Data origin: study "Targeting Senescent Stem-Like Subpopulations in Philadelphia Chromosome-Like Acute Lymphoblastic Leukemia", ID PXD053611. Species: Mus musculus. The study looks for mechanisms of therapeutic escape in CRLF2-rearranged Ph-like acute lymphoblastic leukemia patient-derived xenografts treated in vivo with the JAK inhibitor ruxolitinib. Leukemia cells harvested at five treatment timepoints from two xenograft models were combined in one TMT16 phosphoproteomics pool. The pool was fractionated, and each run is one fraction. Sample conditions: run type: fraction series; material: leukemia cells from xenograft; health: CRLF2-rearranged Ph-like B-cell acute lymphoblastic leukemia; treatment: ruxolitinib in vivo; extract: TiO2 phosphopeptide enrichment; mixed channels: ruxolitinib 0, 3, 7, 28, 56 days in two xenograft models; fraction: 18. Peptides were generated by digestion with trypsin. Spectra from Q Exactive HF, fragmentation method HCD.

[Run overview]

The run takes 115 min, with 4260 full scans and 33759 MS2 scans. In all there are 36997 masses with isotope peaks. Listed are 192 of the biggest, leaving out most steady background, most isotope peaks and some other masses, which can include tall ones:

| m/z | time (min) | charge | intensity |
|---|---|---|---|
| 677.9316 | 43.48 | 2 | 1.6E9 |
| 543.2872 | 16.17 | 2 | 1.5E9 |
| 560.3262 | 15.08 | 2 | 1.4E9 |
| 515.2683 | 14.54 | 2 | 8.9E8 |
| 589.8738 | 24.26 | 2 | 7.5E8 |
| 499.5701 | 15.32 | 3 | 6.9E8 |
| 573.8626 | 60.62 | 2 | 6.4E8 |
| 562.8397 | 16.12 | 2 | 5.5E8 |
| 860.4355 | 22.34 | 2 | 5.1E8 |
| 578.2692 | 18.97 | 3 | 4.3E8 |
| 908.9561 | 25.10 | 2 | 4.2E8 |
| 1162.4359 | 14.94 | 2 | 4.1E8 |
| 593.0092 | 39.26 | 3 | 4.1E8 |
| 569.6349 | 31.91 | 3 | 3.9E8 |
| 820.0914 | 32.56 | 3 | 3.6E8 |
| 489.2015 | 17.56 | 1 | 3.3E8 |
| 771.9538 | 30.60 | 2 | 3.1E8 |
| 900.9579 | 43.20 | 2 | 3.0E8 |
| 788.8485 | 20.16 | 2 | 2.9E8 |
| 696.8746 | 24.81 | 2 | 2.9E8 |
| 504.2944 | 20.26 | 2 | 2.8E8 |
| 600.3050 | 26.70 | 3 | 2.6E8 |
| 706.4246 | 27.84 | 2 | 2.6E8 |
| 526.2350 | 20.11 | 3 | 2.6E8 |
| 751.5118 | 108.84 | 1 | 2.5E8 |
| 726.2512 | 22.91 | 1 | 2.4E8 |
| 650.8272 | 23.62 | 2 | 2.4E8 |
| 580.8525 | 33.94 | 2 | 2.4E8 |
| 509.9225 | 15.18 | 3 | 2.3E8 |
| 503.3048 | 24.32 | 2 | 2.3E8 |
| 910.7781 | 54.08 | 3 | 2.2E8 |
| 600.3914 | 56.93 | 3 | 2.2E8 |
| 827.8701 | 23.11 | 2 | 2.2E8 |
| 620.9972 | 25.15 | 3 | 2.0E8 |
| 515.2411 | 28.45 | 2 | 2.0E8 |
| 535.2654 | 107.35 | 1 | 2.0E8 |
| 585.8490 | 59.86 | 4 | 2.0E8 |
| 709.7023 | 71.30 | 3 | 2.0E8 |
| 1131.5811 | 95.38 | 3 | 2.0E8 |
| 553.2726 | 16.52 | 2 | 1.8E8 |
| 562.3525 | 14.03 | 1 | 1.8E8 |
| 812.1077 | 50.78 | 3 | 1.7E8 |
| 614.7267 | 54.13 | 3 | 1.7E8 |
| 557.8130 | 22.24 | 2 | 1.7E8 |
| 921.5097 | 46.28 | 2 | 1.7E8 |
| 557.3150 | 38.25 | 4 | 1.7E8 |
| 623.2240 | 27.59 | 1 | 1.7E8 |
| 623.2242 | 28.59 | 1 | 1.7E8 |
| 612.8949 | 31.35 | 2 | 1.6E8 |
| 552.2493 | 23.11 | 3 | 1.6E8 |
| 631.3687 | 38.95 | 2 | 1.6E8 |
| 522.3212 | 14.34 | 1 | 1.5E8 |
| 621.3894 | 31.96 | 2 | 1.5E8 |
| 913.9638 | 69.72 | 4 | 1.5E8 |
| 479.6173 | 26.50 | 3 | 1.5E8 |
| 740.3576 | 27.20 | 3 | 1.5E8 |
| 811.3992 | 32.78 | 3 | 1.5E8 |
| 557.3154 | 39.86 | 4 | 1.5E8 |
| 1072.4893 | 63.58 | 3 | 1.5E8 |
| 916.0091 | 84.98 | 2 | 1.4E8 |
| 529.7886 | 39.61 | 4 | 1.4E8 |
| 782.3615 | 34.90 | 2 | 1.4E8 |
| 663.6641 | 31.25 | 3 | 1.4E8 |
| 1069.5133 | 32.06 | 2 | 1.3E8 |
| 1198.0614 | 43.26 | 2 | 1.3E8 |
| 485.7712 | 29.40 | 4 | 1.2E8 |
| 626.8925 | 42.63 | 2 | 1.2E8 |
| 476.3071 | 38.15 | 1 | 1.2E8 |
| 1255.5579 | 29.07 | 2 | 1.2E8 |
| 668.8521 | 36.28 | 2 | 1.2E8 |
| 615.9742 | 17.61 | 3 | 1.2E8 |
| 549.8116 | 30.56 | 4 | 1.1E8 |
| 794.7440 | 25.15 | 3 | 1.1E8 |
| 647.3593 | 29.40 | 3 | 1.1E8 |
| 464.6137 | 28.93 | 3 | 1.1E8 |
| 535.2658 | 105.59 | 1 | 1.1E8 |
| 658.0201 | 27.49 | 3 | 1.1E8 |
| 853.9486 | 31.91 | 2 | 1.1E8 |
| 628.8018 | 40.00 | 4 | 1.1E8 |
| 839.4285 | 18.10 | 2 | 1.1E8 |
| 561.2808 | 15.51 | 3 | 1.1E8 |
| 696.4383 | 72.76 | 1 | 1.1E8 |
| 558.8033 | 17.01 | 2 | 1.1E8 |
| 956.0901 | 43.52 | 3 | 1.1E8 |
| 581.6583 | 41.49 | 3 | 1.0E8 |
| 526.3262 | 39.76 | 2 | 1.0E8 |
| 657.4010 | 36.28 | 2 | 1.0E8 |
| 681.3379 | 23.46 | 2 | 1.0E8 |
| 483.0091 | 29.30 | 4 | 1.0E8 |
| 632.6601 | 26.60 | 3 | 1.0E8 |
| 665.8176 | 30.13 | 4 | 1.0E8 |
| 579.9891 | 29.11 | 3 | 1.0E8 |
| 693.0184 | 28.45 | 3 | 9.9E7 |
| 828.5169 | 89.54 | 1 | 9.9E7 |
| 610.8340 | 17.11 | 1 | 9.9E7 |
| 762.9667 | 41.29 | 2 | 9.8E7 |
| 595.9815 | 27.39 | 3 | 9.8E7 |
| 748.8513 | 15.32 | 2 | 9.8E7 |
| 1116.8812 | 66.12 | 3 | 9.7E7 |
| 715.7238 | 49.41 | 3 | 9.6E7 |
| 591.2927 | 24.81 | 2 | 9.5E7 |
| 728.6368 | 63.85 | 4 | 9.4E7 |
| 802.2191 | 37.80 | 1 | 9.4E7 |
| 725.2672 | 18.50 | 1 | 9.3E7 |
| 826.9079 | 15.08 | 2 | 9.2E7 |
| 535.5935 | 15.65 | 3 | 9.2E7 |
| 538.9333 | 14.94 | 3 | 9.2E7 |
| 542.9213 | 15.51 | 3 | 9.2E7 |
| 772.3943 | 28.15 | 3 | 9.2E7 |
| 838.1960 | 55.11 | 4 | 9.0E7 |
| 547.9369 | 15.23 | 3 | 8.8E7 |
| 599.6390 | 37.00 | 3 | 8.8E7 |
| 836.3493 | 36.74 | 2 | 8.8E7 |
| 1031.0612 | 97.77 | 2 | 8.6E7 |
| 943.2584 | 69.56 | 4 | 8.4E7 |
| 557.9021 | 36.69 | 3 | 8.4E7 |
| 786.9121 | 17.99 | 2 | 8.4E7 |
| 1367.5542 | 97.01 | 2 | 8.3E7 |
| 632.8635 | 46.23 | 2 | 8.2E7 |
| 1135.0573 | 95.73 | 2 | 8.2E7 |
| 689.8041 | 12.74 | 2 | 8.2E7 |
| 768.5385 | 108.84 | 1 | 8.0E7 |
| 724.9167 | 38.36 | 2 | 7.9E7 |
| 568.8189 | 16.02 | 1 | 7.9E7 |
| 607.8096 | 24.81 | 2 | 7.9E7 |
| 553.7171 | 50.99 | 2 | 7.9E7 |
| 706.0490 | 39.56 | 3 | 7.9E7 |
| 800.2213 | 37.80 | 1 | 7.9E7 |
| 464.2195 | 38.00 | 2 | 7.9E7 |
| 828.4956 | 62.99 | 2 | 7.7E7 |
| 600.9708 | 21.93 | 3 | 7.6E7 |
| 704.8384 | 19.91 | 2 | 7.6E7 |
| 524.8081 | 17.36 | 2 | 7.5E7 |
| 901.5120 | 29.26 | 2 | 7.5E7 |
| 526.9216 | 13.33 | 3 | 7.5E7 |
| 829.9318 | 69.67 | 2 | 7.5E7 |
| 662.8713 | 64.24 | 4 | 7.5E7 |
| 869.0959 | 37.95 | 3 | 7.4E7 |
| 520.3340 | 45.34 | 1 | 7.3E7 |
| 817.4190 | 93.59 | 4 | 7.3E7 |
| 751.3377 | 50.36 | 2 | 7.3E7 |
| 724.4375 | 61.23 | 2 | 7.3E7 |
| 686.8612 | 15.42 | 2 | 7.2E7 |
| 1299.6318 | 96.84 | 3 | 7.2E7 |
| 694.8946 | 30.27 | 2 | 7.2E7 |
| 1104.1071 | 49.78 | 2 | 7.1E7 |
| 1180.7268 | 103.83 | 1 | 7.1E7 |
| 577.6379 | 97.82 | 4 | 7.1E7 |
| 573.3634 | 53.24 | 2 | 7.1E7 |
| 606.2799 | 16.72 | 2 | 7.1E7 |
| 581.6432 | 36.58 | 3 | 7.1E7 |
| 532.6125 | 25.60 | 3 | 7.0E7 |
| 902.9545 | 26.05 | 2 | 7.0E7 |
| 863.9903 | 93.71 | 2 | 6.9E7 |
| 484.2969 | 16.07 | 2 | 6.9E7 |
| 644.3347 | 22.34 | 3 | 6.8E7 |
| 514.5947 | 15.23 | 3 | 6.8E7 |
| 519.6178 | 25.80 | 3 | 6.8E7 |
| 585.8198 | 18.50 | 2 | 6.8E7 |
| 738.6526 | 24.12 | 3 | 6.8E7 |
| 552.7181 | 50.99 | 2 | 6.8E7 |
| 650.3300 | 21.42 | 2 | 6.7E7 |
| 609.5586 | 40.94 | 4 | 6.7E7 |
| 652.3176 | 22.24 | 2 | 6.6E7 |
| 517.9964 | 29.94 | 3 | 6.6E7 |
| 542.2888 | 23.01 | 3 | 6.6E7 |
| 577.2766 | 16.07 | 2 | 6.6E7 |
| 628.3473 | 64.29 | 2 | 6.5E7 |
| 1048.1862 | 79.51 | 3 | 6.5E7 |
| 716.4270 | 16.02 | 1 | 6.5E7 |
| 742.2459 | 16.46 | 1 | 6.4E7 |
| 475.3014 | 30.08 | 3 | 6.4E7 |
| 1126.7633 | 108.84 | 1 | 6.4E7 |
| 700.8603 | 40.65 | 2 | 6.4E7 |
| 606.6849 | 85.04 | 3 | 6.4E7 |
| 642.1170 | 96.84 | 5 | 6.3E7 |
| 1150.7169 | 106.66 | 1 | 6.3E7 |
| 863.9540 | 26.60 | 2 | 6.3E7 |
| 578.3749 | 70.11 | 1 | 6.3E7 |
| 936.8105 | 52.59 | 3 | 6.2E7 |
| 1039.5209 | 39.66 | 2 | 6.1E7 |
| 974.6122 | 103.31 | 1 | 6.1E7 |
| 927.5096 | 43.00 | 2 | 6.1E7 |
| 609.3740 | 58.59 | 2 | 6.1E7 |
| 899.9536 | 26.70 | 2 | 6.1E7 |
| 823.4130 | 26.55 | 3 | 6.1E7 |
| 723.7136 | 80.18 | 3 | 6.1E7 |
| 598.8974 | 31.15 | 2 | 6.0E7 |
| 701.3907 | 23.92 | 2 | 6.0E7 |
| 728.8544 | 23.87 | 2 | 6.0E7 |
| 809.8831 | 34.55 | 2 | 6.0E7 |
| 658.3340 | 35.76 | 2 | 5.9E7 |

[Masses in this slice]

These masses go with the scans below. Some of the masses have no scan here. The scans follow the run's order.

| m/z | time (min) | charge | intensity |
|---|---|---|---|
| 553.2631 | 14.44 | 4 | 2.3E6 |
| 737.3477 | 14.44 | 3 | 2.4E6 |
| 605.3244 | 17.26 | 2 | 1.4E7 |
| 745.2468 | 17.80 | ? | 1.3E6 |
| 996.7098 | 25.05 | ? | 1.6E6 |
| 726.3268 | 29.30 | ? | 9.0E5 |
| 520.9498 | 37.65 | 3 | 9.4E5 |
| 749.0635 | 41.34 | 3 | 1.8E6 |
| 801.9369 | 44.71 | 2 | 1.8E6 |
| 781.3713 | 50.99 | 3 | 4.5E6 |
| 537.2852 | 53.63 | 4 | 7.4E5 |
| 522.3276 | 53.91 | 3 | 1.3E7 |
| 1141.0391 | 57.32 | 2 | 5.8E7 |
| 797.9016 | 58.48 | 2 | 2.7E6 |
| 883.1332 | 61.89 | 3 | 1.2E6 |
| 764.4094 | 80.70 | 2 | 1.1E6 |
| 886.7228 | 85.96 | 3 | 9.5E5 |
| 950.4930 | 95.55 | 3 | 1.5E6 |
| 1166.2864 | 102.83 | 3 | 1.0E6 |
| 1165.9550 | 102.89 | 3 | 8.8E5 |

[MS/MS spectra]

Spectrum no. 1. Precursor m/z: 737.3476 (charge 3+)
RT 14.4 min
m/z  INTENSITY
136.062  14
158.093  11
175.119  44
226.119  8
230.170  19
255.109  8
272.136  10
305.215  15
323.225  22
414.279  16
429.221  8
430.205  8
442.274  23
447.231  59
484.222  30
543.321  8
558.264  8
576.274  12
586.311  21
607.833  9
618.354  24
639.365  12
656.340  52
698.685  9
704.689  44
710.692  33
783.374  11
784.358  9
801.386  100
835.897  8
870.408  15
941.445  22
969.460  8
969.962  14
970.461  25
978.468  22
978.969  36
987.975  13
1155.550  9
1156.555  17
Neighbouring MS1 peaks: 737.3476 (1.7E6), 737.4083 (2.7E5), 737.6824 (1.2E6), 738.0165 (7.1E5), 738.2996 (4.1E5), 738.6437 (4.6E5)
Ions assigned:
158.093	y1-NH3
175.119	y1
226.119	int. PQ
272.136	y2-NH3
305.215	whole tag
414.279	a1
429.221	y4-H2O
430.205	y4-NH3
442.274	b1
447.231	y4
543.321	b2
558.264	y5-H2O
576.274	y5
586.311	b7 2+
656.340	b9-H3PO4 2+
704.689	parent-H3PO4 3+
783.374	y7-H2O
784.358	y7-NH3
801.386	y7
835.897	y15-H3PO4 2+
870.408	y8-H3PO4
941.445	y9-H3PO4
Sequences that fit:
1. (tmtpro)-HTQENTRAS(ph)PQEGTNR 99%

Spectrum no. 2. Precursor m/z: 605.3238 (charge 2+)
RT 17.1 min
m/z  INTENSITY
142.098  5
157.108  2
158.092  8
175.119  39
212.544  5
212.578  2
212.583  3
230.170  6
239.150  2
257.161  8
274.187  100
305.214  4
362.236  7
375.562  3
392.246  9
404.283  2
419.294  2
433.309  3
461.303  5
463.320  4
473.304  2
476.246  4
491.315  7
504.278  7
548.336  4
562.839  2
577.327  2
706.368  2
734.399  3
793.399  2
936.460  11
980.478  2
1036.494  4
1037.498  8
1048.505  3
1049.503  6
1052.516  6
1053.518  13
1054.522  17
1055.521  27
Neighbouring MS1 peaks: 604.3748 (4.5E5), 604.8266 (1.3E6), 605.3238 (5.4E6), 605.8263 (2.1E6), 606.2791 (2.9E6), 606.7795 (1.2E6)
Ions assigned:
157.108	y1-H2O
158.092	y1-NH3
175.119	y1
257.161	y2-NH3
274.187	y2
305.214	whole tag
362.236	b1
433.309	a2
461.303	b2
476.246	y4
548.336	b3
734.399	b5
936.460	b7
Sequences that fit:
1. (tmtpro)-GVSGESDVR 99%

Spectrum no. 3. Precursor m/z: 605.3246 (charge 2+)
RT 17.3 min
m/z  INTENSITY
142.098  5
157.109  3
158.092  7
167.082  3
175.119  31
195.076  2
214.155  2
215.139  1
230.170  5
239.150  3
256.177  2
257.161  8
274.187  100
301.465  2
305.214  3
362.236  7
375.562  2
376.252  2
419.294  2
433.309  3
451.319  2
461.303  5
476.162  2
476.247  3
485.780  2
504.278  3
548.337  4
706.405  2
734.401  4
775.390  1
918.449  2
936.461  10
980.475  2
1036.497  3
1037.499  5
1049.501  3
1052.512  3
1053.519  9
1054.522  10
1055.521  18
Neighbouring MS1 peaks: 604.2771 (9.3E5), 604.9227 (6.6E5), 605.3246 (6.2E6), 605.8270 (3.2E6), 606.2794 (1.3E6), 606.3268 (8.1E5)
Same precursor as scan 2 and at about the same time. The peaks in common include scan 2's b1, b2, b3, b5, b7, y1, y2 and y4.
Ions assigned:
157.109	y1-H2O
158.092	y1-NH3
175.119	y1
256.177	y2-H2O
257.161	y2-NH3
274.187	y2
305.214	whole tag
362.236	b1
433.309	a2
461.303	b2
476.247	y4
548.337	b3
706.405	a5
734.401	b5
918.449	b7-H2O
936.461	b7
Sequences that fit:
1. (tmtpro)-GVSGESDVR 99%

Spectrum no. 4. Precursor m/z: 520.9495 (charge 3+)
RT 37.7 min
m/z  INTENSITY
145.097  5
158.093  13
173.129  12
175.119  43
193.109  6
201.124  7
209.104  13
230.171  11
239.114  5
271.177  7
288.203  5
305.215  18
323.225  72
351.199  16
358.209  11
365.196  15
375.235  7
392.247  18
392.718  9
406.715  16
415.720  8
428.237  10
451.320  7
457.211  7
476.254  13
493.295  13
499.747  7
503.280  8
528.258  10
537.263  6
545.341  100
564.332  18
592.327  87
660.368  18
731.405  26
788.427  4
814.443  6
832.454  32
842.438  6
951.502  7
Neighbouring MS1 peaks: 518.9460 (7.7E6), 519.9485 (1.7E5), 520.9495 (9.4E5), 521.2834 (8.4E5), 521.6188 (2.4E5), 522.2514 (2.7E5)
Ions assigned:
158.093	y1-NH3
173.129	int. IS-CO
175.119	y1
201.124	int. IS
209.104	int. AH
239.114	int. HT
271.177	y2-NH3
288.203	y2
305.215	whole tag
358.209	y3-NH3
365.196	b4 2+
375.235	y3
392.247	b1
406.715	b5-H2O 2+
415.720	b5 2+
476.254	y9-H2O 2+
493.295	a2
499.747	b7-H2O 2+
503.280	b2-H2O
528.258	b8-H2O 2+
537.263	b8 2+
545.341	y5
564.332	a3
592.327	b3
660.368	y6
731.405	y7
814.443	y8-H2O
832.454	y8
951.502	y9-H2O
Sequences that fit:
1. (tmtpro)-SEAHTADGISIR 99%

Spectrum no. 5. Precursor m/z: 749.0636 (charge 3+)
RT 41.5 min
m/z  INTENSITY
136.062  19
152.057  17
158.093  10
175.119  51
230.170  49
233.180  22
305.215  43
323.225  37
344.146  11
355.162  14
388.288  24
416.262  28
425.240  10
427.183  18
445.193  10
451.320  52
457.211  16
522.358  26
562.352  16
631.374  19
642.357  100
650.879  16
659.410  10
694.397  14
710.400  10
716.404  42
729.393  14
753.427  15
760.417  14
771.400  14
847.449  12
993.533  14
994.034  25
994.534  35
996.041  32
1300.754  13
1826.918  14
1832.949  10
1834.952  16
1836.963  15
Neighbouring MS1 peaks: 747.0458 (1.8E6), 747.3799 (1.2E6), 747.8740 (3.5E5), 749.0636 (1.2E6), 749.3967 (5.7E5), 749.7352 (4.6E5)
Ions assigned:
158.093	y1-NH3
175.119	y1
305.215	whole tag
355.162	int. PEQ
416.262	y3
562.352	b2
631.374	b3-H3PO4
642.357	y5
650.879	y8 2+
694.397	y9 2+
716.404	parent-H3PO4 3+
753.427	b8-H3PO4 2+
760.417	b4-H3PO4
771.400	y6
847.449	b5-H3PO4
1300.754	y8
Sequences that fit:
1. (ac)-SK(tmtpro)S(ph)ESPK(tmtpro)EPEQLR 90%

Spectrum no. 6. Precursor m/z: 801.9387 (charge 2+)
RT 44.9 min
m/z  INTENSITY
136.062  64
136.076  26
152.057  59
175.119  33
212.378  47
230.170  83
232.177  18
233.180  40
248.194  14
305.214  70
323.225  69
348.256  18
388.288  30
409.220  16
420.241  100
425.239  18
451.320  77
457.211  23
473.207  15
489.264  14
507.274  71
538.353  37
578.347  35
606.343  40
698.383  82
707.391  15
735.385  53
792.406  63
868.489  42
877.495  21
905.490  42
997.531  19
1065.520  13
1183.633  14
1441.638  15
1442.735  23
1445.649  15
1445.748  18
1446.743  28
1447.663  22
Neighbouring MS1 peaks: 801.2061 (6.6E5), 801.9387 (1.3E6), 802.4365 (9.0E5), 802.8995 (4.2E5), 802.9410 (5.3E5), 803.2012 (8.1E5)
Ions assigned:
305.214	whole tag
420.241	b1
451.320	y1
489.264	b2-H2O
507.274	b2
538.353	y2
578.347	a3
606.343	b3
698.383	y3
707.391	a4
735.385	b4
792.406	b5
868.489	y5
877.495	a6
905.490	b6
997.531	y6
1065.520	b7
1183.633	y8
Sequences that fit:
1. (tmtpro)-DSVEGIC(cam)SK(tmtpro) 99%

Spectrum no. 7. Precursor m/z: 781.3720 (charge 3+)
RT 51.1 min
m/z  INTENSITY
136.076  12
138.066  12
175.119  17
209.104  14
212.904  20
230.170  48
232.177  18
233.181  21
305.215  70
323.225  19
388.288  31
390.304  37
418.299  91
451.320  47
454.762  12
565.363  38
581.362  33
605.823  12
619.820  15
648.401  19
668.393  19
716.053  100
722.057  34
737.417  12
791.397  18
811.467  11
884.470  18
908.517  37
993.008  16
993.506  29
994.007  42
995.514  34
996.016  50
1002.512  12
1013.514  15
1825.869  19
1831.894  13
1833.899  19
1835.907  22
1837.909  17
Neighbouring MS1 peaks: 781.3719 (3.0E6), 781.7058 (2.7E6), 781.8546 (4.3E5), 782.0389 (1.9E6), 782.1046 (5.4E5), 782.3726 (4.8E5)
Ions assigned:
136.076	imm(Y)
305.215	whole tag
390.304	a1
418.299	b1
451.320	y1
454.762	y5-H3PO4 2+
565.363	y2
581.362	b2
619.820	b8-H3PO4 2+
648.401	y3-H3PO4
668.393	b3
737.417	b4-H2O
811.467	y4-H3PO4
884.470	b5
908.517	y5-H3PO4
1013.514	b6
Sequences that fit:
1. (tmtpro)-LYSSEES(ph)RPYT(ph)NK(tmtpro) 98%

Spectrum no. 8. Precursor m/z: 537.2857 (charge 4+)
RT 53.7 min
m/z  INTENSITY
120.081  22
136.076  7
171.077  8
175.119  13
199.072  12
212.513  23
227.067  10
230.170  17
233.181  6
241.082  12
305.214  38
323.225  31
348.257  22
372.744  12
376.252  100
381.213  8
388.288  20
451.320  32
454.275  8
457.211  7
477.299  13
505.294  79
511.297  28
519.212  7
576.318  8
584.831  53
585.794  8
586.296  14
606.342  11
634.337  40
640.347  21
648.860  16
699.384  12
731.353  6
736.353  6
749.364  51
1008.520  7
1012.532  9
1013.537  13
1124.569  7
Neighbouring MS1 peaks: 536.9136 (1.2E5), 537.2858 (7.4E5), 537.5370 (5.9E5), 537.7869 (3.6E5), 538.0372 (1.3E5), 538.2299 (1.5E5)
Ions assigned:
120.081	imm(F)
136.076	imm(Y)
305.214	whole tag
348.257	a1
372.744	y3 2+
376.252	b1
451.320	y1
454.275	y4 2+
477.299	a2
505.294	b2
511.297	y5 2+
576.318	y6-NH3 2+
584.831	y6 2+
606.342	a3
634.337	b3
640.347	y7-NH3 2+
648.860	y7 2+
699.384	y8 2+
731.353	b4-H2O
749.364	b4
Sequences that fit:
1. (tmtpro)-AEEDTQFNYHRK(tmtpro) 99%

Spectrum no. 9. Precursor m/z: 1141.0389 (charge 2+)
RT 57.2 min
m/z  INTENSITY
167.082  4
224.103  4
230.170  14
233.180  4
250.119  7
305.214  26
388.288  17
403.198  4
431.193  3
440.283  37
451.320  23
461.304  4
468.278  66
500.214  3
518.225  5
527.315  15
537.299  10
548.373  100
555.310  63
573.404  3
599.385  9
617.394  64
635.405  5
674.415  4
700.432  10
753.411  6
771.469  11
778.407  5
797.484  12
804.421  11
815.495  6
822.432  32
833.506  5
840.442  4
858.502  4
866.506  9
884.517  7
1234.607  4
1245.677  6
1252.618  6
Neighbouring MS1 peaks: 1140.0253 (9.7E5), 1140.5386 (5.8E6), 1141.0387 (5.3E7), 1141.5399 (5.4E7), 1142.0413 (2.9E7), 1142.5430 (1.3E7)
Ions assigned:
305.214	whole tag
440.283	a1
451.320	y1
468.278	b1
527.315	a2
537.299	b2-H2O
548.373	y2
555.310	b2
617.394	y3-H2O
635.405	y3
753.411	b4
815.495	y5-H2O
822.432	b5-H2O
833.506	y5
840.442	b5
Sequences that fit:
1. (tmtpro)-YSPTSPT(ph)YS(ph)PTSPK(tmtpro) 35%
2. (tmtpro)-YSPTSPTY(ph)S(ph)PTSPK(tmtpro) 35%
3. (tmtpro)-YSPTS(ph)PTYS(ph)PTSPK(tmtpro) 15%
4. something unlisted 15%

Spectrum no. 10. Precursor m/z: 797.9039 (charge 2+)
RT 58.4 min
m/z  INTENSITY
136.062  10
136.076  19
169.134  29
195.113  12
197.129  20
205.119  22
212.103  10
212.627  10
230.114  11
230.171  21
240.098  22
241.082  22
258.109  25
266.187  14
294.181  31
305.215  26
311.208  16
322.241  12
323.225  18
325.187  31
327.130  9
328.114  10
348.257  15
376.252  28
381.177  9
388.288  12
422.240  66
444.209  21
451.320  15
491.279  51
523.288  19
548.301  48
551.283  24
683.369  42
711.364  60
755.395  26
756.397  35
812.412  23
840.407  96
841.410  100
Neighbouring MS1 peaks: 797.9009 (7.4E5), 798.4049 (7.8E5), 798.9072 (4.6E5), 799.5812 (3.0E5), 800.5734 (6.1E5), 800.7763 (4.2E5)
Ions assigned:
136.076	imm(Y)
205.119	y2
294.181	int. PPV
305.215	whole tag
325.187	int. PVQ
348.257	a1
376.252	b1
422.240	int. PPVQ
444.209	y4-H2O
491.279	b2
548.301	b3
551.283	int. PPVQE
683.369	a4
711.364	b4
755.395	y7
812.412	a5
840.407	b5
841.410	b5 iso1
Sequences that fit:
1. (tmtpro)-ADGYEPPVQESV 55%
2. something unlisted 45%

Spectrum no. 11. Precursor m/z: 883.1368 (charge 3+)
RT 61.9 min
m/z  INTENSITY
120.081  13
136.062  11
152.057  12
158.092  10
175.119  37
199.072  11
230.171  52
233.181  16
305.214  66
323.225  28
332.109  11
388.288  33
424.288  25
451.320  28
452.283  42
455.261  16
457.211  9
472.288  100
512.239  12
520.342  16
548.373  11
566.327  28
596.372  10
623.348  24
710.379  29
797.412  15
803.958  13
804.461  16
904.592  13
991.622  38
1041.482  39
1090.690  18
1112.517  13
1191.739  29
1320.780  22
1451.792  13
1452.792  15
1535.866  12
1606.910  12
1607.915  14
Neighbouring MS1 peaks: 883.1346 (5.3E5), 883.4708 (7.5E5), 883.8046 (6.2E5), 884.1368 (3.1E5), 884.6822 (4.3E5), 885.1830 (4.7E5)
Ions assigned:
120.081	imm(F)
158.092	y1-NH3
175.119	y1
305.214	whole tag
332.109	int. SED
424.288	a1
452.283	b1
455.261	y4-NH3
472.288	y4
520.342	int. SK(tmtpro)
566.327	b2
596.372	y8 2+
623.348	b3
710.379	b4
797.412	b5
803.958	y12 2+
804.461	y12 2+ iso1
904.592	y5
991.622	y6
1041.482	b7
1090.690	y7
1112.517	b8
1191.739	y8
1320.780	y9
1535.866	y11
1606.910	y12
1607.915	y12 iso1
Sequences that fit:
1. (tmtpro)-FNGSSEDASQETVSK(tmtpro)PSLR 99%

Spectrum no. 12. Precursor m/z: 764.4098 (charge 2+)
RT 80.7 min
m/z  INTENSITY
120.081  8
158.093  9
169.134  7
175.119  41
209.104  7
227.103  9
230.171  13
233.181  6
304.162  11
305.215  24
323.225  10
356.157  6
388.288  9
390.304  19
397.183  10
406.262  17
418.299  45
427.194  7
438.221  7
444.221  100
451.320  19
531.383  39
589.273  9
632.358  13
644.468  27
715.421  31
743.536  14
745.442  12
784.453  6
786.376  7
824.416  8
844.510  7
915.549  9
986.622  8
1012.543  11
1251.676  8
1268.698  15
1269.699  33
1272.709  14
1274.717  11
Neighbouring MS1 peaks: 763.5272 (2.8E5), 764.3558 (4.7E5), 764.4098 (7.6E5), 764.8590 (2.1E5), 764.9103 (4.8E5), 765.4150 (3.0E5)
Ions assigned:
158.093	y1-NH3
175.119	y1
304.162	y2
305.215	whole tag
390.304	a1
418.299	b1
444.221	y4-H3PO4
531.383	b2
644.468	b3
715.421	parent-H3PO4 2+
743.536	b4
786.376	y7-H3PO4
986.622	b6
1012.543	y9-H3PO4
Sequences that fit:
1. (tmtpro)-LLLVQDAS(ph)ER 99%

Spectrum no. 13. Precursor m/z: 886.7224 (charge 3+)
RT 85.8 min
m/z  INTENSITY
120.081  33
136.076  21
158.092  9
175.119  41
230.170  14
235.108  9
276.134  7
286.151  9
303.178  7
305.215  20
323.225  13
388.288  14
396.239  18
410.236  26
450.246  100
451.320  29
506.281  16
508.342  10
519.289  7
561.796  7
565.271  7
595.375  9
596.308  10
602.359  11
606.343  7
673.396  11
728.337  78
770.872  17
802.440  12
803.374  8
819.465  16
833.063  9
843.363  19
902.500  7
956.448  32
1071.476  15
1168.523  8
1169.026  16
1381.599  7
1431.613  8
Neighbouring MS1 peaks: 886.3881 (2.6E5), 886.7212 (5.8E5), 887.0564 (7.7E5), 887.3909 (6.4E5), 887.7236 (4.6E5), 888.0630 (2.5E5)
Ions assigned:
120.081	imm(F)
136.076	imm(Y)
158.092	y1-NH3
175.119	y1
235.108	int. SF
276.134	int. FQ
286.151	y2-NH3
303.178	y2
305.215	whole tag
410.236	b5 2+
450.246	y3
565.271	y4
602.359	b3-NH3
673.396	b4-NH3
728.337	y5
802.440	b5-NH3
819.465	b5
843.363	y6
902.500	b6-CH4SO
956.448	y7
1071.476	y8
1431.613	y12-H3PO4
Sequences that fit:
1. (tmtpro)-RSAAEM(ox)YGS(ph)SFDLDYDFQR 50%
2. (tmtpro)-RSAAEM(ox)YGSS(ph)FDLDYDFQR 45%

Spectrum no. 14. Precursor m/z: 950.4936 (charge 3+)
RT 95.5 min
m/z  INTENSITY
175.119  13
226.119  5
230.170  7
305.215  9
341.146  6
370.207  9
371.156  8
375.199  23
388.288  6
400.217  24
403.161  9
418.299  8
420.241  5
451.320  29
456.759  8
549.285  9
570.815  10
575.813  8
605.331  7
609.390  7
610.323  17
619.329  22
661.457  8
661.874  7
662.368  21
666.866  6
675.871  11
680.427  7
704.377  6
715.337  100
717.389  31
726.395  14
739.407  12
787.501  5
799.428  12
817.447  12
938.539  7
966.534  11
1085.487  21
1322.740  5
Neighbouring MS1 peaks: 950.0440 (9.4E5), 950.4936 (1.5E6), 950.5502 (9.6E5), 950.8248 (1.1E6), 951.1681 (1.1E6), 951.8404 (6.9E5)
Ions assigned:
175.119	y1
226.119	int. PQ
305.215	whole tag
341.146	int. DPQ
370.207	b3 2+
371.156	int. PGTD
375.199	y3
575.813	b8 2+
610.323	b9-H2O 2+
619.329	b9 2+
666.866	b10-H2O 2+
675.871	b10 2+
715.337	y6
717.389	b11-H2O 2+
726.395	b11 2+
739.407	b3
817.447	b13-H2O 2+
938.539	a6
966.534	b6
1085.487	y10
Sequences that fit:
1. (tmtpro)-RYDVGAPSSITISLPGTDPQDAER 90%

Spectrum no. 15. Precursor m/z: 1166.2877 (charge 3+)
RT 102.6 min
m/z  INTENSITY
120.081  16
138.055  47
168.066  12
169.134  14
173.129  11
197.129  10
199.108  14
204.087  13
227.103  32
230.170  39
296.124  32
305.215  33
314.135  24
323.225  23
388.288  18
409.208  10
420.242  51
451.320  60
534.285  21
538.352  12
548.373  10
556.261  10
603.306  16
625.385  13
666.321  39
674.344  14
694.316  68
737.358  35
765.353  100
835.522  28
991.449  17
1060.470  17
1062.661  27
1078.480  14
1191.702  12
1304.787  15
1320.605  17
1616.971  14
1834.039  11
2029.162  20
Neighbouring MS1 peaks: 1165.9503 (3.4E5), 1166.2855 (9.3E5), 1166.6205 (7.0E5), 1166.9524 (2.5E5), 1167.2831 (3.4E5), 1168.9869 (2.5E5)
Ions assigned:
120.081	imm(F)
169.134	int. PV-CO
197.129	int. PV
199.108	int. PE-CO
227.103	int. PE
296.124	int. PES-H2O
305.215	whole tag
314.135	int. PES
420.242	b1
451.320	y1
534.285	b2
538.352	y2
556.261	int. PESIE
625.385	y3
666.321	a3
694.316	b3
737.358	a4
765.353	b4
835.522	y5
991.449	b6
1060.470	b7-H2O
1062.661	y7
1078.480	b7
1191.702	y8
1304.787	y9
1320.605	b9
1616.971	y12
2029.162	y16
Sequences that fit:
1. (tmtpro)-DNC(cam)APESIEFPVSEAQILEARPLSSK(tmtpro) as its M+1 isotope 99%

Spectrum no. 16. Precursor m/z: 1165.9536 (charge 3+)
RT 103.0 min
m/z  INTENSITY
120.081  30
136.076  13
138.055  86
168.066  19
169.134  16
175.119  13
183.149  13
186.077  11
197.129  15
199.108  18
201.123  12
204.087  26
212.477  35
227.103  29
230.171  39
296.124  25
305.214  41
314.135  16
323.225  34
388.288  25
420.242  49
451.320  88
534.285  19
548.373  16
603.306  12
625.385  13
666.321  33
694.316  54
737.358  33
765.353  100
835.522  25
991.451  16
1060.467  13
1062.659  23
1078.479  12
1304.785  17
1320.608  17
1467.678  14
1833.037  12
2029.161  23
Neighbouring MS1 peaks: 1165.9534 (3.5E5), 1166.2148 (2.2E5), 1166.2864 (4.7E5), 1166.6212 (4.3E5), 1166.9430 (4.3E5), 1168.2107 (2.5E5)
Ions assigned:
120.081	imm(F)
169.134	int. PV-CO
197.129	int. PV
199.108	int. PE-CO
201.123	int. SI
227.103	int. PE
296.124	int. PES-H2O
305.214	whole tag
314.135	int. PES
420.242	b1
451.320	y1
534.285	b2
625.385	y3
666.321	a3
694.316	b3
737.358	a4
765.353	b4
835.522	y5
991.451	b6
1060.467	b7-H2O
1062.659	y7
1078.479	b7
1304.785	y9
1320.608	b9
1467.678	b10
1833.037	y14
2029.161	y16
Sequences that fit:
1. (tmtpro)-DNC(cam)APESIEFPVSEAQILEARPLSSK(tmtpro) 99%

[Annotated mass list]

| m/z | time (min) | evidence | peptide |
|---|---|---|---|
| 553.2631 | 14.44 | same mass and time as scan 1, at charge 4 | (tmtpro)-HTQENTRAS(ph)PQEGTNR |
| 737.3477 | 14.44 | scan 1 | (tmtpro)-HTQENTRAS(ph)PQEGTNR |
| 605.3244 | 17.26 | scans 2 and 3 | (tmtpro)-GVSGESDVR |
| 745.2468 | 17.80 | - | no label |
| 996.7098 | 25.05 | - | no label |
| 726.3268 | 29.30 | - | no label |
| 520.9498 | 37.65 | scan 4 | (tmtpro)-SEAHTADGISIR |
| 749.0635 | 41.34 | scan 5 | (ac)-SK(tmtpro)S(ph)ESPK(tmtpro)EPEQLR |
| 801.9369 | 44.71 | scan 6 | (tmtpro)-DSVEGIC(cam)SK(tmtpro) |
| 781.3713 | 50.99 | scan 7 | (tmtpro)-LYSSEES(ph)RPYT(ph)NK(tmtpro) |
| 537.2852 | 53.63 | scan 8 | (tmtpro)-AEEDTQFNYHRK(tmtpro) |
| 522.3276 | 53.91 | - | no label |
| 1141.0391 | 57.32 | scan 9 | (tmtpro)-YSPTSPT(ph)YS(ph)PTSPK(tmtpro) (site uncertain) |
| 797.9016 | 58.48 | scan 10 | (tmtpro)-ADGYEPPVQESV (uncertain) |
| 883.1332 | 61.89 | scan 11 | (tmtpro)-FNGSSEDASQETVSK(tmtpro)PSLR |
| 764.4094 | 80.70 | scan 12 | (tmtpro)-LLLVQDAS(ph)ER |
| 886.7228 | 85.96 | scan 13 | (tmtpro)-RSAAEM(ox)YGS(ph)SFDLDYDFQR (site uncertain) |
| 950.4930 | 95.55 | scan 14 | (tmtpro)-RYDVGAPSSITISLPGTDPQDAER |
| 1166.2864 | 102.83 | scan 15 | (tmtpro)-DNC(cam)APESIEFPVSEAQILEARPLSSK(tmtpro) as its M+1 isotope |
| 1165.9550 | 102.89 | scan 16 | (tmtpro)-DNC(cam)APESIEFPVSEAQILEARPLSSK(tmtpro) |